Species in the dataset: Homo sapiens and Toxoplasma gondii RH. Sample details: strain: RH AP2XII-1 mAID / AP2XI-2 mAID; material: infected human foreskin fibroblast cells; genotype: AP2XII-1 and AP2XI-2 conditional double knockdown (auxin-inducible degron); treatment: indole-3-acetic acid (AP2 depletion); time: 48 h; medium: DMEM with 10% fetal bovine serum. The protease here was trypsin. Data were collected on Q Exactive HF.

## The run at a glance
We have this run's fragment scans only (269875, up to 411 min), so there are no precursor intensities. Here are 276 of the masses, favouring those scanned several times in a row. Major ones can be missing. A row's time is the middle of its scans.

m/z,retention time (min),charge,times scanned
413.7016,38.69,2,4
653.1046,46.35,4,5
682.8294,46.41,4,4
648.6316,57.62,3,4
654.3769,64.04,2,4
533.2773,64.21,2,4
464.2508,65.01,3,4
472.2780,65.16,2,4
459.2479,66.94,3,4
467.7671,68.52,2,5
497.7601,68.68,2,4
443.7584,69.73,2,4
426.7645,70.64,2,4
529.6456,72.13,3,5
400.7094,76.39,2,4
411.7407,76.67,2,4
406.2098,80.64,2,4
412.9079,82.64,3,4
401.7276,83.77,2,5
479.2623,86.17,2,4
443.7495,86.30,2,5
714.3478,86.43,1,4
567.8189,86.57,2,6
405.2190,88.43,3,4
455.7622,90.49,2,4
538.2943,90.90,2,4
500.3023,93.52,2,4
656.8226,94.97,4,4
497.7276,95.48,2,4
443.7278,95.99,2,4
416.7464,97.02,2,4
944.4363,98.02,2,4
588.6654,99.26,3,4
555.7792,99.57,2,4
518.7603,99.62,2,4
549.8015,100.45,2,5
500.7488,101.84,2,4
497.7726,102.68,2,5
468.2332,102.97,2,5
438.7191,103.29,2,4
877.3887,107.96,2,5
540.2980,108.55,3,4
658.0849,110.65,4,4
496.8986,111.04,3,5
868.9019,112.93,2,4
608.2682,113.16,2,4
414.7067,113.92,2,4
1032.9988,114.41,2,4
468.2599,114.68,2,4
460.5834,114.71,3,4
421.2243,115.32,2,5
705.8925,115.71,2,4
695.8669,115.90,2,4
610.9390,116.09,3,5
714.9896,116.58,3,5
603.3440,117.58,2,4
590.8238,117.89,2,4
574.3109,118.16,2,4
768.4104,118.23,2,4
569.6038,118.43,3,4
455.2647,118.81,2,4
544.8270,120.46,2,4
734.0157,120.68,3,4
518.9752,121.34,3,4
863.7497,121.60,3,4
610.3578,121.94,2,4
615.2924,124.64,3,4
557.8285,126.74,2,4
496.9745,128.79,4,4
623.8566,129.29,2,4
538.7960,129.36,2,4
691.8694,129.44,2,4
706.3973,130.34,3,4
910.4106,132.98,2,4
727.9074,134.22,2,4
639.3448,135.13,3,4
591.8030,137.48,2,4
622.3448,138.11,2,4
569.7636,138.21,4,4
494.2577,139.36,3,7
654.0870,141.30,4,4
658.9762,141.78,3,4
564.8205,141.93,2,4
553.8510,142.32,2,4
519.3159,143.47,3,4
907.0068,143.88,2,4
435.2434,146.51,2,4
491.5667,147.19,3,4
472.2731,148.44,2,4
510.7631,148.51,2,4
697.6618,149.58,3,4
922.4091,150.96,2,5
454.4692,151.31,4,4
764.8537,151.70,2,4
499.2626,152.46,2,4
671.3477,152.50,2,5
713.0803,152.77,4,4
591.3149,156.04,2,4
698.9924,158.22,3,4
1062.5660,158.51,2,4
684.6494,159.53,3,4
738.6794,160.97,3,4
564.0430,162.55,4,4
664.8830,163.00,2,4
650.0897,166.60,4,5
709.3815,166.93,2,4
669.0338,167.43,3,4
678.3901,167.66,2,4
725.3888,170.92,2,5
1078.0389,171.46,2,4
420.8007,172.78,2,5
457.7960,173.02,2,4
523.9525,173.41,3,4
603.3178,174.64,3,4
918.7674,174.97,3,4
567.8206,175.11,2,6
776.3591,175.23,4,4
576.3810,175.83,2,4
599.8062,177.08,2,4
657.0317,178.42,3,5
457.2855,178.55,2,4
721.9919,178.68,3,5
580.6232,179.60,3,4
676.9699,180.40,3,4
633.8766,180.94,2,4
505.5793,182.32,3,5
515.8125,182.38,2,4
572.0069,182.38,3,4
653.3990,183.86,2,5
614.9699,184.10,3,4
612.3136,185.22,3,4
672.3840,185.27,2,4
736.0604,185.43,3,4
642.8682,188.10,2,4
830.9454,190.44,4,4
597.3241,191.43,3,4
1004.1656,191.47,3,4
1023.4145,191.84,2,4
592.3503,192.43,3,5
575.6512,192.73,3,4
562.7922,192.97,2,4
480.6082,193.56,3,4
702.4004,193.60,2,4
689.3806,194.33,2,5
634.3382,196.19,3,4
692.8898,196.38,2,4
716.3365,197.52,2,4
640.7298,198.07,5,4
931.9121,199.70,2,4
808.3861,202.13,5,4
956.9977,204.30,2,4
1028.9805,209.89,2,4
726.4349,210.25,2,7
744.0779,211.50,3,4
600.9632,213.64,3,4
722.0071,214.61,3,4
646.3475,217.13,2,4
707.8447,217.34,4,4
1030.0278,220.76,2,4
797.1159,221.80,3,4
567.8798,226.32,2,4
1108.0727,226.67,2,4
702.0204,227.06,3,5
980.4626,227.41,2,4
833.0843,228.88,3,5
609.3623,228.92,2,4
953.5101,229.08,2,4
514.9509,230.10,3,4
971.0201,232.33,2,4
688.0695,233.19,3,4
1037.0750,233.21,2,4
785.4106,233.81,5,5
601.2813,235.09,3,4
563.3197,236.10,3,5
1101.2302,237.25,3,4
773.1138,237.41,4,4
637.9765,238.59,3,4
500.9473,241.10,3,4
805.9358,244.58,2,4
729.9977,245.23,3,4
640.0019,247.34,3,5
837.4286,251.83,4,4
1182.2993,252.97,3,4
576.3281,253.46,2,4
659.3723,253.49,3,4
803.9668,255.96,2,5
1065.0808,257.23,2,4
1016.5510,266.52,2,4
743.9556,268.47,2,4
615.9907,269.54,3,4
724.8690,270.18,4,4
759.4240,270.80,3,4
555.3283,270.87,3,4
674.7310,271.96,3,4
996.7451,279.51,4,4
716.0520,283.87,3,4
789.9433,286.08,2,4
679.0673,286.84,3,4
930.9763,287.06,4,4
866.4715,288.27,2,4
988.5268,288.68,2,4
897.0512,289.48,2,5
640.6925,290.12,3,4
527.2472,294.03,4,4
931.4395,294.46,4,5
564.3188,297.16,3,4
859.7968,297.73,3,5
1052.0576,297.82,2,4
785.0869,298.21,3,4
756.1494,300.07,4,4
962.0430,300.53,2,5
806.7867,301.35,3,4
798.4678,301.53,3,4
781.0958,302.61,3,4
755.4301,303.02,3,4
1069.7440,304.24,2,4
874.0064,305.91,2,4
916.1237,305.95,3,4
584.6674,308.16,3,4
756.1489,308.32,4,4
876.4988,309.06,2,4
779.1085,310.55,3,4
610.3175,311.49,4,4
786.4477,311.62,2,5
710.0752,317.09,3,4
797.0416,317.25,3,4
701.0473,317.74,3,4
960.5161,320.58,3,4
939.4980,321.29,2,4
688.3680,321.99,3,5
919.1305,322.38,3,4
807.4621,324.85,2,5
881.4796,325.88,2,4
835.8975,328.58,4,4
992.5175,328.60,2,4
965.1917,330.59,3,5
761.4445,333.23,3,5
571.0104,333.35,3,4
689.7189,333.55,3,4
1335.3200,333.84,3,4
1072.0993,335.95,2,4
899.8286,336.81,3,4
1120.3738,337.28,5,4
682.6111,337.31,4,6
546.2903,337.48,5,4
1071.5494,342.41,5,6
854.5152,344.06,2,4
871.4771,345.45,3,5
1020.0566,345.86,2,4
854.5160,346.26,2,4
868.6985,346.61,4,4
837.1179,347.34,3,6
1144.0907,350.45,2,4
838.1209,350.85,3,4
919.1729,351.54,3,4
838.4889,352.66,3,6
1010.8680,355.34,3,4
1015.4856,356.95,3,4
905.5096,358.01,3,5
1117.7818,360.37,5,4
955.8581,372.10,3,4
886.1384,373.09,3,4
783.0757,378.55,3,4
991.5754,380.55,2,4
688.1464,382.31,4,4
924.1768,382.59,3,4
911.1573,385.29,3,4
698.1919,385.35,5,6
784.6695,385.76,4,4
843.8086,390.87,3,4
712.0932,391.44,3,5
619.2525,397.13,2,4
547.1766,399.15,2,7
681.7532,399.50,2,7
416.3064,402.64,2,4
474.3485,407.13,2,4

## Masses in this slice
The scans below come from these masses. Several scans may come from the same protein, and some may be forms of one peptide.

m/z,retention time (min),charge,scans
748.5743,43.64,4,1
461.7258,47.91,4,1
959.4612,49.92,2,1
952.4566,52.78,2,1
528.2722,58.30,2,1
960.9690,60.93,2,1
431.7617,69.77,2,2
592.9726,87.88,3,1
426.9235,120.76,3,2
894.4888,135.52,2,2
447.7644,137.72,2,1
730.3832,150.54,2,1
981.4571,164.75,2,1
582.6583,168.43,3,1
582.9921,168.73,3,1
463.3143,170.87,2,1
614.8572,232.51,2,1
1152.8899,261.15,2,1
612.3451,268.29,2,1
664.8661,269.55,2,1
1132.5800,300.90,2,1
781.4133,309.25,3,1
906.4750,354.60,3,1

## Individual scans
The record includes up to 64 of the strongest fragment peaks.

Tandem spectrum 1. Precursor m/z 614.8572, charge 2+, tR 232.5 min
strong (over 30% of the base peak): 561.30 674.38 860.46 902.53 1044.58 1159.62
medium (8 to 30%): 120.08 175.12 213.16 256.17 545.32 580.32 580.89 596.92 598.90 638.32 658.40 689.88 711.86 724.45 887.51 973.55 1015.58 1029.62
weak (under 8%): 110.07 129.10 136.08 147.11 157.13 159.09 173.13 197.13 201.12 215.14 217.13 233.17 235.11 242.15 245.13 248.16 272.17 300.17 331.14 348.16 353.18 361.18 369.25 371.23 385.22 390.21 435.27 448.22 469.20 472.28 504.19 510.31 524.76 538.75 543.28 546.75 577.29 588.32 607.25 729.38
Best candidate: LAALWILSADR (near certain, 99%)
From: U3 small nucleolar RNA-associated protein 6 protein (BN1205_056780, B9QIX5, Toxoplasma gondii)
Annotation: 860.46 -> y7; 674.38 -> y6; 561.30 -> y5; 1044.58 -> y9; 973.55 -> y8; 175.12 -> y1; 256.17 -> b3; 448.22 -> y4; 159.09 -> immonium W; 157.13 -> a2; 361.18 -> y3; 369.25 -> b4

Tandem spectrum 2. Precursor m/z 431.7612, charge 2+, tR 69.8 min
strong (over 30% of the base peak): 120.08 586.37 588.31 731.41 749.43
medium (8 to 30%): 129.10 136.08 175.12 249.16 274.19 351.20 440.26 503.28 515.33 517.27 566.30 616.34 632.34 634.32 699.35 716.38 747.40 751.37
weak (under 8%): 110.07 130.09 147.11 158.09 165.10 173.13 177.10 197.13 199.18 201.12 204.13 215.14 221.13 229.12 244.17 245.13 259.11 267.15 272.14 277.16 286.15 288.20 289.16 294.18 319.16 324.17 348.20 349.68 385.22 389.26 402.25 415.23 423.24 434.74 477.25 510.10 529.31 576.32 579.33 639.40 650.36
Best candidate: LYALINR (near certain, 99%)
From: U3 small nucleolar RNA-associated protein 6 protein (BN1205_056780, B9QIX5, Toxoplasma gondii)
Annotation: 586.37 -> y5; 749.43 -> y6; 515.33 -> y4; 175.12 -> y1; 249.16 -> a2; 136.08 -> immonium Y; 402.25 -> y3; 272.14 -> y2-NH3; 158.09 -> y1-NH3; 348.20 -> b3; 277.16 -> b2; 385.22 -> y3-NH3; 289.16 -> y2

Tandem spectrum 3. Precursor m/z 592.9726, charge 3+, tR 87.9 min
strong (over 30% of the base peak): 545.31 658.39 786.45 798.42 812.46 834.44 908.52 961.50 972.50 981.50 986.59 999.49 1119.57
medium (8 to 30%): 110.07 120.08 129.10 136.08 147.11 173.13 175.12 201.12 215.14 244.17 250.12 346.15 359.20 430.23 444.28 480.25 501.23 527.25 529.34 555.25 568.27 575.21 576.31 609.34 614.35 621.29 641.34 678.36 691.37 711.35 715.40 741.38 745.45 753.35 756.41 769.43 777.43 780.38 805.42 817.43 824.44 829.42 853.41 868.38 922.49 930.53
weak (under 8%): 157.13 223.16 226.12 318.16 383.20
Best candidate: ALTEDKFC[Carbamidomethyl]PGLSVPSR (near certain, 99%)
From: U3 small nucleolar RNA-associated protein 6 protein (BN1205_056780, B9QIX5, Toxoplasma gondii)
Annotation: 812.46 -> y8; 658.39 -> y6; 972.50 -> y9; 1119.57 -> y10; 545.31 -> y5; 715.40 -> y7; 175.12 -> y1; 120.08 -> immonium F; 359.20 -> y3; 157.13 -> a2

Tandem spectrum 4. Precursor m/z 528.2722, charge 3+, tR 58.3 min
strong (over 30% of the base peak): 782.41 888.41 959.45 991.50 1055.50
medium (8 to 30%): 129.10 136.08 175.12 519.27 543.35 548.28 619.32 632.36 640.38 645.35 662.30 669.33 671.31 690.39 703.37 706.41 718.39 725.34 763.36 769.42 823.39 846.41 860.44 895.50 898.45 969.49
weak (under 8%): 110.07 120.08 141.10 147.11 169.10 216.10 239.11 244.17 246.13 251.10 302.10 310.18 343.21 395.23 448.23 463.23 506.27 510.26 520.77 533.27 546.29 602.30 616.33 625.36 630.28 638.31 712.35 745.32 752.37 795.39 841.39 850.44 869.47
Best candidate: LKGDEAAEHLAC[Carbamidomethyl]LR (near certain, 99%)
From: TFIIS N-terminal domain-containing protein (TGRH88_081590, A0A7J6K5X4, Toxoplasma gondii)
Annotation: 769.42 -> y6; 969.49 -> y8; 898.45 -> y7; 519.27 -> y4; 632.36 -> y5; 671.31 -> y12^2; 175.12 -> y1; 662.30 -> y12-H2O^2; 752.37 -> y6-NH3; 141.10 -> b3-H2O^2; 520.77 -> y9^2; 448.23 -> y3; 110.07 -> immonium H

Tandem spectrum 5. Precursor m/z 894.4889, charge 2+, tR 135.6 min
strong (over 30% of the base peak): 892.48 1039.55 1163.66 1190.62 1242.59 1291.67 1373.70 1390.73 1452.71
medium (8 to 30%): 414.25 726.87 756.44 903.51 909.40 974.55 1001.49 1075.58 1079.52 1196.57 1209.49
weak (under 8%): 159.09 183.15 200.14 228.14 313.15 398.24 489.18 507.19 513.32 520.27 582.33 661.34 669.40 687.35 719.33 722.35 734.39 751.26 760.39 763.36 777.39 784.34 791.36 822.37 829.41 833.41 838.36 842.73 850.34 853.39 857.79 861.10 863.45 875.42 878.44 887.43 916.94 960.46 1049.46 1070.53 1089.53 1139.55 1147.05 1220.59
Best candidate: VAVQVTDTAFSGVVPAAR (near certain, 99%)
From: TFIIS N-terminal domain-containing protein (TGRH88_081590, A0A7J6K5X4, Toxoplasma gondii)
Annotation: 1291.67 -> y13; 1373.70 -> y14-NH3; 1390.73 -> y14; 1190.62 -> y12; 1075.58 -> y11; 903.51 -> y9; 974.55 -> y10; 414.25 -> y4; 756.44 -> y8; 513.32 -> y5; 669.40 -> y7; 200.14 -> int VQ-CO; 398.24 -> b4; 228.14 -> int VQ; 687.35 -> y14-NH3^2

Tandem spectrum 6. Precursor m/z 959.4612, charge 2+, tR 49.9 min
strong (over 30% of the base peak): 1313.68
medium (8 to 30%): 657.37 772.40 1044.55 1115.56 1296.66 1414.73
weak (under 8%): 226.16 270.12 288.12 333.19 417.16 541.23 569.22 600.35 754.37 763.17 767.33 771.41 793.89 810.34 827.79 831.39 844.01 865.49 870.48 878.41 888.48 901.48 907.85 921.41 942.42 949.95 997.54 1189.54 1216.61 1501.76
Best candidate: TGEESTPTASSVNGPAVASR (near certain, 99%)
From: Putative SAC1 phosphoinositide phosphatase (BN1205_101330, A0A125YG01, Toxoplasma gondii)
Annotation: 1313.68 -> y14; 1044.55 -> y11; 657.37 -> y7; 1296.66 -> y14-NH3; 1414.73 -> y15; 1501.76 -> y16; 771.41 -> y8; 1216.61 -> y13; 417.16 -> b4; 754.37 -> y8-NH3; 870.48 -> y9; 333.19 -> y3; 288.12 -> b3; 600.35 -> y6

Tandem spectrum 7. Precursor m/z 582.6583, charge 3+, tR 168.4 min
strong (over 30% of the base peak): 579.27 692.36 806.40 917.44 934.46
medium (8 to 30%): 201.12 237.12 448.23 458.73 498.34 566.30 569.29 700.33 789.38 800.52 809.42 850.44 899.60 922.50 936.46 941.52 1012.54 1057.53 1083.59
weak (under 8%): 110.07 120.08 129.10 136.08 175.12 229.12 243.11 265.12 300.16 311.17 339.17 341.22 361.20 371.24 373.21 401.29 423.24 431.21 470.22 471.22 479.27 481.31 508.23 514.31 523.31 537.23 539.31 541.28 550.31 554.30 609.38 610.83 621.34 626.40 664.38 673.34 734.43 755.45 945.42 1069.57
Best candidate: LADLLHAAADEQPLLR (near certain, 99%)
From: U3 small nucleolar RNA-associated protein 6 protein (BN1205_056780, B9QIX5, Toxoplasma gondii)
Annotation: 1083.59 -> y10; 1012.54 -> y9; 498.34 -> y4; 941.52 -> y8; 175.12 -> y1; 755.45 -> y6; 610.83 -> y11^2; 734.43 -> b7; 626.40 -> y5; 110.07 -> immonium H; 673.34 -> b13^2; 609.38 -> y5-NH3; 401.29 -> y3; 300.16 -> b3; 481.31 -> y4-NH3
Apparently also in the isolation window: DLQNLMSWR, 2+, precursor 581.79. Ions: 229.12 -> b2; 361.20 -> y2; 448.23 -> y3; 471.22 -> b4; 579.27 -> y4; 692.36 -> y5; 806.40 -> y6; 934.46 -> y7

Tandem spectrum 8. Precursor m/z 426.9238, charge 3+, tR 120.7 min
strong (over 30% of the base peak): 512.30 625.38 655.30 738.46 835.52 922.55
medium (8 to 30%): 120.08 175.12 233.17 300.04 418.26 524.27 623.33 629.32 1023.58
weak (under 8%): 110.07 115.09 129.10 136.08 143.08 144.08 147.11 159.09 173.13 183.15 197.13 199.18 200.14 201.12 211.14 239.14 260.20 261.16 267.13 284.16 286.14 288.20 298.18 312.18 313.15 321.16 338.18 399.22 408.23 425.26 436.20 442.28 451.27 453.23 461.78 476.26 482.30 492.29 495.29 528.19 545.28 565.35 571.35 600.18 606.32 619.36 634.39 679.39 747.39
Best candidate: AALTSPLLSLHR (near certain, 99%)
From: U3 small nucleolar RNA-associated protein 6 protein (BN1205_056780, B9QIX5, Toxoplasma gondii)
Annotation: 625.38 -> y5; 835.52 -> y7; 512.30 -> y4; 738.46 -> y6; 922.55 -> y8; 418.26 -> y7^2; 175.12 -> y1; 173.13 -> int LS-CO; 425.26 -> y3; 211.14 -> int PL; 183.15 -> int PL-CO; 312.18 -> y2; 461.78 -> y8^2; 451.27 -> int LSLH; 338.18 -> int SLH; 115.09 -> a2; 298.18 -> int SPL; 110.07 -> immonium H; 201.12 -> int LS; 408.23 -> y3-NH3; 143.08 -> b2

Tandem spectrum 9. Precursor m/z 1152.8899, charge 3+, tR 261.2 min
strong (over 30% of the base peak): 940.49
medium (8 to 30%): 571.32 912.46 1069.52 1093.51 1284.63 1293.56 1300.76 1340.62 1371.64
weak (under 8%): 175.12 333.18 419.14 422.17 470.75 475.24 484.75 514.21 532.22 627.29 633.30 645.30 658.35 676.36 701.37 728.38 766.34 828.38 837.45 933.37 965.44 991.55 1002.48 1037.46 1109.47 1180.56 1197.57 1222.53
Best candidate: ISESDILELAVAHAETDMSASSQEPNASPEAVR at M+2 (very likely, 90%)
From: TFIIS N-terminal domain-containing protein (TGRH88_081590, A0A7J6K5X4, Toxoplasma gondii)
Annotation: 940.49 -> y9; 1069.52 -> y10; 1340.62 -> y26-NH3^2; 1371.64 -> y13; 1284.63 -> y12; 571.32 -> y5; 1180.56 -> y11-NH3; 1197.57 -> y11; 658.35 -> y6; 627.29 -> b6-H2O; 532.22 -> b5; 645.30 -> b6; 470.75 -> y9^2; 514.21 -> b5-H2O; 419.14 -> int SESD; 175.12 -> y1

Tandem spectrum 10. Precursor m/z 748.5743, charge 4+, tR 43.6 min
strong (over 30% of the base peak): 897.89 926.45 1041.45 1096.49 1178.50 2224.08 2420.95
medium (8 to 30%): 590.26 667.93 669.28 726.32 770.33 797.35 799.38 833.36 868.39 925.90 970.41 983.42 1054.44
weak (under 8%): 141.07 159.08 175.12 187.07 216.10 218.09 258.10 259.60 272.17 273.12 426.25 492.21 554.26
Best candidate: ADADNRPAGDASGGASQSGQHAAETDESYR (very likely, 90%)
From: TFIIS N-terminal domain-containing protein (TGRH88_081590, A0A7J6K5X4, Toxoplasma gondii)
Annotation: 1041.45 -> y9; 1178.50 -> y10; 983.42 -> b10; 970.41 -> y8; 1054.44 -> b11; 925.90 -> y18^2; 770.33 -> y6; 868.39 -> b9; 833.36 -> y15^2; 669.28 -> y5; 554.26 -> y4; 492.21 -> b10^2; 187.07 -> b2; 273.12 -> int QSG; 159.08 -> a2; 216.10 -> int SQ; 175.12 -> y1

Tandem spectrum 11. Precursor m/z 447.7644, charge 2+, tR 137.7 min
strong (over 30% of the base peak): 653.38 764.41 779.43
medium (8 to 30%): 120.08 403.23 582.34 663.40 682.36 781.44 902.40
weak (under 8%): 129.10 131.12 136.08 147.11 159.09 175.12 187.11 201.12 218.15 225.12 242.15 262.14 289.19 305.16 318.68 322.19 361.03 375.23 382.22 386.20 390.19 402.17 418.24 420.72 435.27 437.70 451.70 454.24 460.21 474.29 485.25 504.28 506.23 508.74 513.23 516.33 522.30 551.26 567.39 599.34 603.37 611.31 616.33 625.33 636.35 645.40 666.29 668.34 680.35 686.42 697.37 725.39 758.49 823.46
Best candidate: LQAFLFR (near certain, 99%)
From: U3 small nucleolar RNA-associated protein 6 protein (BN1205_056780, B9QIX5, Toxoplasma gondii)
Annotation: 653.38 -> y5; 764.41 -> y6-NH3; 781.44 -> y6; 582.34 -> y4; 120.08 -> immonium F; 435.27 -> y3; 175.12 -> y1; 322.19 -> y2; 242.15 -> b2; 636.35 -> y5-NH3; 318.68 -> y5-NH3^2; 305.16 -> y2-NH3; 225.12 -> b2-NH3; 418.24 -> y3-NH3

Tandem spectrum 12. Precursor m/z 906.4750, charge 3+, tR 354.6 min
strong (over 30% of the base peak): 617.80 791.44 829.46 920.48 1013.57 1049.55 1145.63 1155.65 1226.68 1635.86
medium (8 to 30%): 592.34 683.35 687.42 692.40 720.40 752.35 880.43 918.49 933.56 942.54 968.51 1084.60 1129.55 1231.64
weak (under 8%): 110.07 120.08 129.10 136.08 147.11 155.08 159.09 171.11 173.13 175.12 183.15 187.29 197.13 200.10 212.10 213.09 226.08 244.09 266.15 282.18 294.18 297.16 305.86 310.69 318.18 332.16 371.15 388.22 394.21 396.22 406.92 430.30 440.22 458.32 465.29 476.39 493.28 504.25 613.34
Best candidate: WAPPAQVVGAAEENAAAAALHFDGLLK (very likely, 90%)
From: Putative SAC1 phosphoinositide phosphatase (BN1205_101330, A0A125YG01, Toxoplasma gondii)
Annotation: 1226.68 -> y12; 1155.65 -> y11; 829.46 -> y7; 1013.57 -> y9; 942.54 -> y8; 692.40 -> y6; 592.34 -> int PPAQVV; 430.30 -> y4; 396.22 -> int PAQV; 297.16 -> int PAQ; 120.08 -> immonium F; 147.11 -> y1; 129.10 -> y1-H2O; 266.15 -> int APP; 200.10 -> int GAA; 159.09 -> immonium W; 110.07 -> immonium H

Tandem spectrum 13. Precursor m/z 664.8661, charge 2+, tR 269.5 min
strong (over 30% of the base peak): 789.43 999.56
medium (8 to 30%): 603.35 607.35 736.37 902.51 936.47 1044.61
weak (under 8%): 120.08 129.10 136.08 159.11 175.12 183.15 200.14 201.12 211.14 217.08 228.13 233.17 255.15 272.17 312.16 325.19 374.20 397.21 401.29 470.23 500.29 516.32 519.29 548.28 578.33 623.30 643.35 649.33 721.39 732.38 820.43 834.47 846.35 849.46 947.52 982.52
Best candidate: ESLPLWSDLLR (near certain, 99%)
From: U3 small nucleolar RNA-associated protein 6 protein (BN1205_056780, B9QIX5, Toxoplasma gondii)
Annotation: 999.56 -> y8; 789.43 -> y6; 902.51 -> y7; 603.35 -> y5; 183.15 -> int LP-CO; 401.29 -> y3; 500.29 -> y8^2; 211.14 -> int LP; 175.12 -> y1; 312.16 -> b3-H2O; 217.08 -> b2; 516.32 -> y4; 201.12 -> int SL
Apparently also in the isolation window: SVLSLSEAYPILNPLYSK, 3+, precursor 665.37. Ions: 607.35 -> y5; 721.39 -> y6; 834.47 -> y7; 1044.61 -> y9

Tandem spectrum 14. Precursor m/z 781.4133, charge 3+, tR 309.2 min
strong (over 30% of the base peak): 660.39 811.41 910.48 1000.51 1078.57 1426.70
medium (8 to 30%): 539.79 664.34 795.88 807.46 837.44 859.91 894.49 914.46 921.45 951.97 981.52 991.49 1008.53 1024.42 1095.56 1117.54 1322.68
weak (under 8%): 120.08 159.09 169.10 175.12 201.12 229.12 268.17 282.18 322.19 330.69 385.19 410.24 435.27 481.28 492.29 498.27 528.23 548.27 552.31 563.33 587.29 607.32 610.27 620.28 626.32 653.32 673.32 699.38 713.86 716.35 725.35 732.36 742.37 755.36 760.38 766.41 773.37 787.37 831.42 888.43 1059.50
Best candidate: GALTNKSM[Oxidation]FGIKPGIFPGELAR plus a sodium ion in place of a proton (+21.982 Da), site not determined (toss-up, 40%)
From: Tubulin-tyrosine ligase family protein (BN1205_009670, A0A0F7URJ9, Toxoplasma gondii), if the peptide is right
Annotation: 1078.57 -> y10; 811.41 -> y7; 660.39 -> y12^2; 1000.51 -> y18^2; 981.52 -> y9; 664.34 -> y6; 539.79 -> y10^2; 120.08 -> immonium F; 766.41 -> b15^2; 268.17 -> int PGI; 175.12 -> y1

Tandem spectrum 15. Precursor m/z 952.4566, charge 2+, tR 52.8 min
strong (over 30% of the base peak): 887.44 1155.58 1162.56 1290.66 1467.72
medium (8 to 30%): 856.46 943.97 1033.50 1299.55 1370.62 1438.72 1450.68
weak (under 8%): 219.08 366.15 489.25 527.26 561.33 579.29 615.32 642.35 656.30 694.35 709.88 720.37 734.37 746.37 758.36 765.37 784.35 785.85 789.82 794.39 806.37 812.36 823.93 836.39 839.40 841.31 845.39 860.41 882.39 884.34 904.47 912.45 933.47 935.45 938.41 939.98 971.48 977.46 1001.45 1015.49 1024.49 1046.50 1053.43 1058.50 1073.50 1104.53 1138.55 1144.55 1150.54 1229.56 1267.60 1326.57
Best candidate: AM[Oxidation]FAPSQPSDGQVQTPAR (very likely, 90%)
From: TFIIS N-terminal domain-containing protein (TGRH88_081590, A0A7J6K5X4, Toxoplasma gondii)
Annotation: 1467.72 -> y14; 1155.58 -> y11; 856.46 -> y8; 1450.68 -> y14-NH3; 366.15 -> b3; 1138.55 -> y11-NH3; 734.37 -> y14^2; 971.48 -> y9; 219.08 -> b2

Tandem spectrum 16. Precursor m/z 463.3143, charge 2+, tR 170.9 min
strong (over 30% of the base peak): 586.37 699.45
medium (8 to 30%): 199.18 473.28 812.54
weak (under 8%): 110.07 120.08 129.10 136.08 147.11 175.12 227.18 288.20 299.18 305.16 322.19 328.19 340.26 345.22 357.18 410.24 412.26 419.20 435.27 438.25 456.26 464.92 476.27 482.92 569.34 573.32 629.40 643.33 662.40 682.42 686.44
Best candidate: LLLLQGLR (near certain, 99%)
From: U3 small nucleolar RNA-associated protein 6 protein (BN1205_056780, B9QIX5, Toxoplasma gondii)
Annotation: 699.45 -> y6; 586.37 -> y5; 812.54 -> y7; 473.28 -> y4; 199.18 -> a2; 227.18 -> b2; 345.22 -> y3; 175.12 -> y1; 456.26 -> y4-NH3; 328.19 -> y3-NH3; 569.34 -> y5-NH3; 340.26 -> b3; 288.20 -> y2

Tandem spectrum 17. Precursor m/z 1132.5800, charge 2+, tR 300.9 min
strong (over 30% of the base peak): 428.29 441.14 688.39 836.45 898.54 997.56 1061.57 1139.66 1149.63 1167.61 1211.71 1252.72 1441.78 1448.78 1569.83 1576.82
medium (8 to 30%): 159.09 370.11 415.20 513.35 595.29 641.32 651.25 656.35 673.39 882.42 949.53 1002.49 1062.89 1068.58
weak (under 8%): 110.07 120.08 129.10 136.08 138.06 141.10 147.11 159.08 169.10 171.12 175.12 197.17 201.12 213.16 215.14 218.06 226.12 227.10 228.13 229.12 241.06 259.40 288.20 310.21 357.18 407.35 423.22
Best candidate: DLWTDNADALSLLYSGTPALK (very likely, 90%)
From: Putative SAC1 phosphoinositide phosphatase (BN1205_101330, A0A125YG01, Toxoplasma gondii)
Annotation: 1149.63 -> y11; 1448.78 -> y14; 836.45 -> y8; 428.29 -> y4; 673.39 -> y7; 949.53 -> y9; 415.20 -> b3; 159.09 -> immonium W; 201.12 -> a2; 129.10 -> y1-H2O; 136.08 -> immonium Y; 229.12 -> b2; 147.11 -> y1

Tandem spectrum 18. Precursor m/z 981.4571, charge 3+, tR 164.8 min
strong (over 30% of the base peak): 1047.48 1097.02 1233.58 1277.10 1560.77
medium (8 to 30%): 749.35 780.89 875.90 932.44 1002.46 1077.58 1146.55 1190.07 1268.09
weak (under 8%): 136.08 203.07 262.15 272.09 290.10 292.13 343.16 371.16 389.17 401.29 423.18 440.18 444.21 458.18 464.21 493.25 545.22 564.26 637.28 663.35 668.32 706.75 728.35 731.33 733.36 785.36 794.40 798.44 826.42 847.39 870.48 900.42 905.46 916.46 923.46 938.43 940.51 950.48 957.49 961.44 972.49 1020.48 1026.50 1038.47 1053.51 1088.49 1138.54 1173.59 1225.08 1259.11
Best candidate: SDSVSSSVVETLGQTSELDRDGLDSDSR at M+1 (near certain, 99%)
From: TFIIS N-terminal domain-containing protein (TGRH88_081590, A0A7J6K5X4, Toxoplasma gondii)
Annotation: 1097.02 -> b21^2; 1277.10 -> y24^2; 1233.58 -> y23^2; 1047.48 -> y19^2; 1146.55 -> y21^2; 1190.07 -> y22^2; 875.90 -> y16^2; 1268.09 -> y24-H2O^2; 932.44 -> y17^2; 1002.46 -> y9-H2O; 464.21 -> y4; 262.15 -> y2; 1225.08 -> y23-NH3^2; 1088.49 -> b21-NH3^2; 1020.48 -> y9; 847.39 -> y15^2; 272.09 -> b3-H2O; 371.16 -> b4-H2O; 290.10 -> b3; 389.17 -> b4; 545.22 -> b6-H2O; 458.18 -> b5-H2O; 203.07 -> b2

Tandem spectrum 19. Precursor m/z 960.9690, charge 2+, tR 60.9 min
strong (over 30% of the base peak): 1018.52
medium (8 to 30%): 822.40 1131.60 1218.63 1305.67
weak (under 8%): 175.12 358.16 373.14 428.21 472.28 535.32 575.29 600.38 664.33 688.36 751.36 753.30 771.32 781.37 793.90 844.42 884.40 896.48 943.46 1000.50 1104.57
Best candidate: LEDEQSSLPVASSTVSDR at M+1 (near certain, 99%)
From: TFIIS N-terminal domain-containing protein (TGRH88_081590, A0A7J6K5X4, Toxoplasma gondii)
Annotation: 1018.52 -> y10; 1305.67 -> y13; 1218.63 -> y12; 1131.60 -> y11; 822.40 -> y8; 751.36 -> y7; 1000.50 -> y10-H2O; 664.33 -> y6; 358.16 -> b3; 884.40 -> b8-H2O; 771.32 -> b7-H2O; 175.12 -> y1; 373.14 -> int DEQ

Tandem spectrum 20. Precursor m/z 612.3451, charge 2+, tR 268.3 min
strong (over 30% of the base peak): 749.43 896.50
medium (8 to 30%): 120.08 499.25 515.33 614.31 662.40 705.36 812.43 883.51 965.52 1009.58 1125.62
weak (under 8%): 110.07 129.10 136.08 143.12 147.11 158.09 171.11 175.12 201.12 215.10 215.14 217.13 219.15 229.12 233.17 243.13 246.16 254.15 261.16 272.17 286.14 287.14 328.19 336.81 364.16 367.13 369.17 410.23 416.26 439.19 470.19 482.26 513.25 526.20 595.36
Best candidate: VDLFSFVQIR (near certain, 99%)
From: Putative SAC1 phosphoinositide phosphatase (BN1205_101330, A0A125YG01, Toxoplasma gondii)
Annotation: 896.50 -> y7; 749.43 -> y6; 1009.58 -> y8; 662.40 -> y5; 515.33 -> y4; 120.08 -> immonium F; 175.12 -> y1; 233.17 -> int LF-CO; 215.10 -> b2; 328.19 -> b3; 416.26 -> y3; 261.16 -> int LF; 201.12 -> int DL-CO; 229.12 -> int DL; 158.09 -> y1-NH3

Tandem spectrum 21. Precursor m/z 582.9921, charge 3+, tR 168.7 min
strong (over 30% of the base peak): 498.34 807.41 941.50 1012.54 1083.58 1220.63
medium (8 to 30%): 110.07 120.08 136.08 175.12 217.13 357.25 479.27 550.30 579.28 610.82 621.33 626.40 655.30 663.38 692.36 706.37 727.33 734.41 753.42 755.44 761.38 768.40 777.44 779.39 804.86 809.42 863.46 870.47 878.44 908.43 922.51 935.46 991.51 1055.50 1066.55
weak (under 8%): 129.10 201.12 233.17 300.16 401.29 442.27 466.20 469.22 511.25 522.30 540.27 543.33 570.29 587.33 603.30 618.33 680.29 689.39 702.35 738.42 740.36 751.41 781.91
Best candidate: LADLLHAAADEQPLLR at M+1 (near certain, 99%)
From: U3 small nucleolar RNA-associated protein 6 protein (BN1205_056780, B9QIX5, Toxoplasma gondii)
Annotation: 1012.54 -> y9; 1083.58 -> y10; 498.34 -> y4; 1220.63 -> y11; 941.50 -> y8; 1066.55 -> y10-NH3; 626.40 -> y5; 610.82 -> y11^2; 991.51 -> b10; 870.47 -> y7; 755.44 -> y6; 734.41 -> b7; 175.12 -> y1; 663.38 -> b6; 110.07 -> immonium H; 300.16 -> b3; 738.42 -> y6-NH3; 401.29 -> y3

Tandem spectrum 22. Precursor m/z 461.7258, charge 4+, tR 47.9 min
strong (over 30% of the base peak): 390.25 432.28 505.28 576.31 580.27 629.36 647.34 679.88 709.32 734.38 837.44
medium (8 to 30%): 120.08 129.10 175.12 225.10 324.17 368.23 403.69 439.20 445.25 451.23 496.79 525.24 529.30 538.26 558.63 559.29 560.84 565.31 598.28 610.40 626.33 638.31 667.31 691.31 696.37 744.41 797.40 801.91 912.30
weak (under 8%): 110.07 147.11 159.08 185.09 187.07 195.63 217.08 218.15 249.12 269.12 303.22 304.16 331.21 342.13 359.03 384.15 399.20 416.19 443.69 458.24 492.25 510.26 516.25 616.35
Best candidate: SHVDVEKDAESAADSKR (near certain, 99%)
From: TFIIS N-terminal domain-containing protein (TGRH88_081590, A0A7J6K5X4, Toxoplasma gondii)
Annotation: 576.31 -> y5; 734.38 -> y7; 505.28 -> y4; 647.34 -> y6; 390.25 -> y3; 667.31 -> b6; 451.23 -> int HVDV; 225.10 -> b2; 439.20 -> b4; 175.12 -> y1; 538.26 -> b5; 559.29 -> y5-NH3; 324.17 -> b3; 525.24 -> y10^2; 110.07 -> immonium H; 195.63 -> y3^2; 303.22 -> y2

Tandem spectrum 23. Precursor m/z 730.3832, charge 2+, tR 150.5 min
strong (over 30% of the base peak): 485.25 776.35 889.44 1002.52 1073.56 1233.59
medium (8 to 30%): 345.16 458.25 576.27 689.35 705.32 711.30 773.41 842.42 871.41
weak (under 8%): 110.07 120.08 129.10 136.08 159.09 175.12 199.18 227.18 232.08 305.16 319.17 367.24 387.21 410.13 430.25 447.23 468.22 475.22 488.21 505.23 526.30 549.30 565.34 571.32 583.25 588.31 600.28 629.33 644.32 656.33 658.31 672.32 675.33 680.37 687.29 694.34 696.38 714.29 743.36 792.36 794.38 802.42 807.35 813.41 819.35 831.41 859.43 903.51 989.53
Best candidate: LLC[Carbamidomethyl]ALLAEAGEGSR (near certain, 99%)
From: U3 small nucleolar RNA-associated protein 6 protein (BN1205_056780, B9QIX5, Toxoplasma gondii)
Annotation: 889.44 -> y9; 776.35 -> y8; 1233.59 -> y12; 1002.52 -> y10; 1073.56 -> y11; 705.32 -> y7; 576.27 -> y6; 345.16 -> int LC[Carbamidomethyl]A; 458.25 -> b4; 387.21 -> b3; 175.12 -> y1; 505.23 -> y5; 199.18 -> a2; 319.17 -> y3; 232.08 -> int C[Carbamidomethyl]A; 227.18 -> b2; 430.25 -> a4; 488.21 -> y5-NH3

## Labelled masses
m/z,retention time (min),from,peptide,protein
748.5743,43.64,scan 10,ADADNRPAGDASGGASQSGQHAAETDESYR,TFIIS N-terminal domain-containing protein (A0A7J6K5X4)
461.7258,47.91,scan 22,SHVDVEKDAESAADSKR,TFIIS N-terminal domain-containing protein (A0A7J6K5X4)
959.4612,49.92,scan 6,TGEESTPTASSVNGPAVASR,Putative SAC1 phosphoinositide phosphatase (A0A125YG01)
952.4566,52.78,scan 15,AM[Oxidation]FAPSQPSDGQVQTPAR,TFIIS N-terminal domain-containing protein (A0A7J6K5X4)
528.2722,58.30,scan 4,LKGDEAAEHLAC[Carbamidomethyl]LR,TFIIS N-terminal domain-containing protein (A0A7J6K5X4)
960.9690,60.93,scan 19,LEDEQSSLPVASSTVSDR at M+1,TFIIS N-terminal domain-containing protein (A0A7J6K5X4)
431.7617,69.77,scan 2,LYALINR,U3 small nucleolar RNA-associated protein 6 protein (B9QIX5)
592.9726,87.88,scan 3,ALTEDKFC[Carbamidomethyl]PGLSVPSR,U3 small nucleolar RNA-associated protein 6 protein (B9QIX5)
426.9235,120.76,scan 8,AALTSPLLSLHR,U3 small nucleolar RNA-associated protein 6 protein (B9QIX5)
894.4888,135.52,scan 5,VAVQVTDTAFSGVVPAAR,TFIIS N-terminal domain-containing protein (A0A7J6K5X4)
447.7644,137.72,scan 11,LQAFLFR,U3 small nucleolar RNA-associated protein 6 protein (B9QIX5)
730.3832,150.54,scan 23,LLC[Carbamidomethyl]ALLAEAGEGSR,U3 small nucleolar RNA-associated protein 6 protein (B9QIX5)
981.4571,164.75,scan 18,SDSVSSSVVETLGQTSELDRDGLDSDSR at M+1,TFIIS N-terminal domain-containing protein (A0A7J6K5X4)
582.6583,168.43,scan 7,LADLLHAAADEQPLLR,U3 small nucleolar RNA-associated protein 6 protein (B9QIX5)
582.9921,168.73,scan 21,LADLLHAAADEQPLLR at M+1,U3 small nucleolar RNA-associated protein 6 protein (B9QIX5)
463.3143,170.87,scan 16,LLLLQGLR,U3 small nucleolar RNA-associated protein 6 protein (B9QIX5)
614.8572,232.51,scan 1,LAALWILSADR,U3 small nucleolar RNA-associated protein 6 protein (B9QIX5)
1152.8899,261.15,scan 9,ISESDILELAVAHAETDMSASSQEPNASPEAVR at M+2,TFIIS N-terminal domain-containing protein (A0A7J6K5X4)
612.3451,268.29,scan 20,VDLFSFVQIR,Putative SAC1 phosphoinositide phosphatase (A0A125YG01)
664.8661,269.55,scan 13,ESLPLWSDLLR,U3 small nucleolar RNA-associated protein 6 protein (B9QIX5)
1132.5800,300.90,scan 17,DLWTDNADALSLLYSGTPALK,Putative SAC1 phosphoinositide phosphatase (A0A125YG01)
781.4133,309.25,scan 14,"GALTNKSM[Oxidation]FGIKPGIFPGELAR and a sodium ion in place of a proton (+21.982 Da), position not fixed by the fragments (only a guess)","Tubulin-tyrosine ligase family protein (A0A0F7URJ9), if the peptide is right"
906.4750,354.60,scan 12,WAPPAQVVGAAEENAAAAALHFDGLLK,Putative SAC1 phosphoinositide phosphatase (A0A125YG01)

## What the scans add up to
- Scans 1, 2, 3, 7, 8, 11, 13, 16, 21 and 23: 9 peptides of U3 small nucleolar RNA-associated protein 6 protein (BN1205_056780, B9QIX5, Toxoplasma gondii). These scans cover residues 161-167, 209-219, 231-238, 242-252, 372-378, 406-421, 870-883, 985-1000 and 1182-1193 of its 1276 residues.
- Scans 4, 5, 9, 10, 15, 18, 19 and 22: 8 peptides of TFIIS N-terminal domain-containing protein (TGRH88_081590, A0A7J6K5X4, Toxoplasma gondii). These scans cover residues 84-101, 110-127, 168-195, 200-216, 283-312, 540-572, 1066-1083 and 1263-1276 of its 1580 residues.
- Scans 6, 12, 17 and 20: 4 peptides of Putative SAC1 phosphoinositide phosphatase (BN1205_101330, A0A125YG01, Toxoplasma gondii). These scans cover residues 211-230, 462-471, 486-512 and 777-797 of its 1006 residues.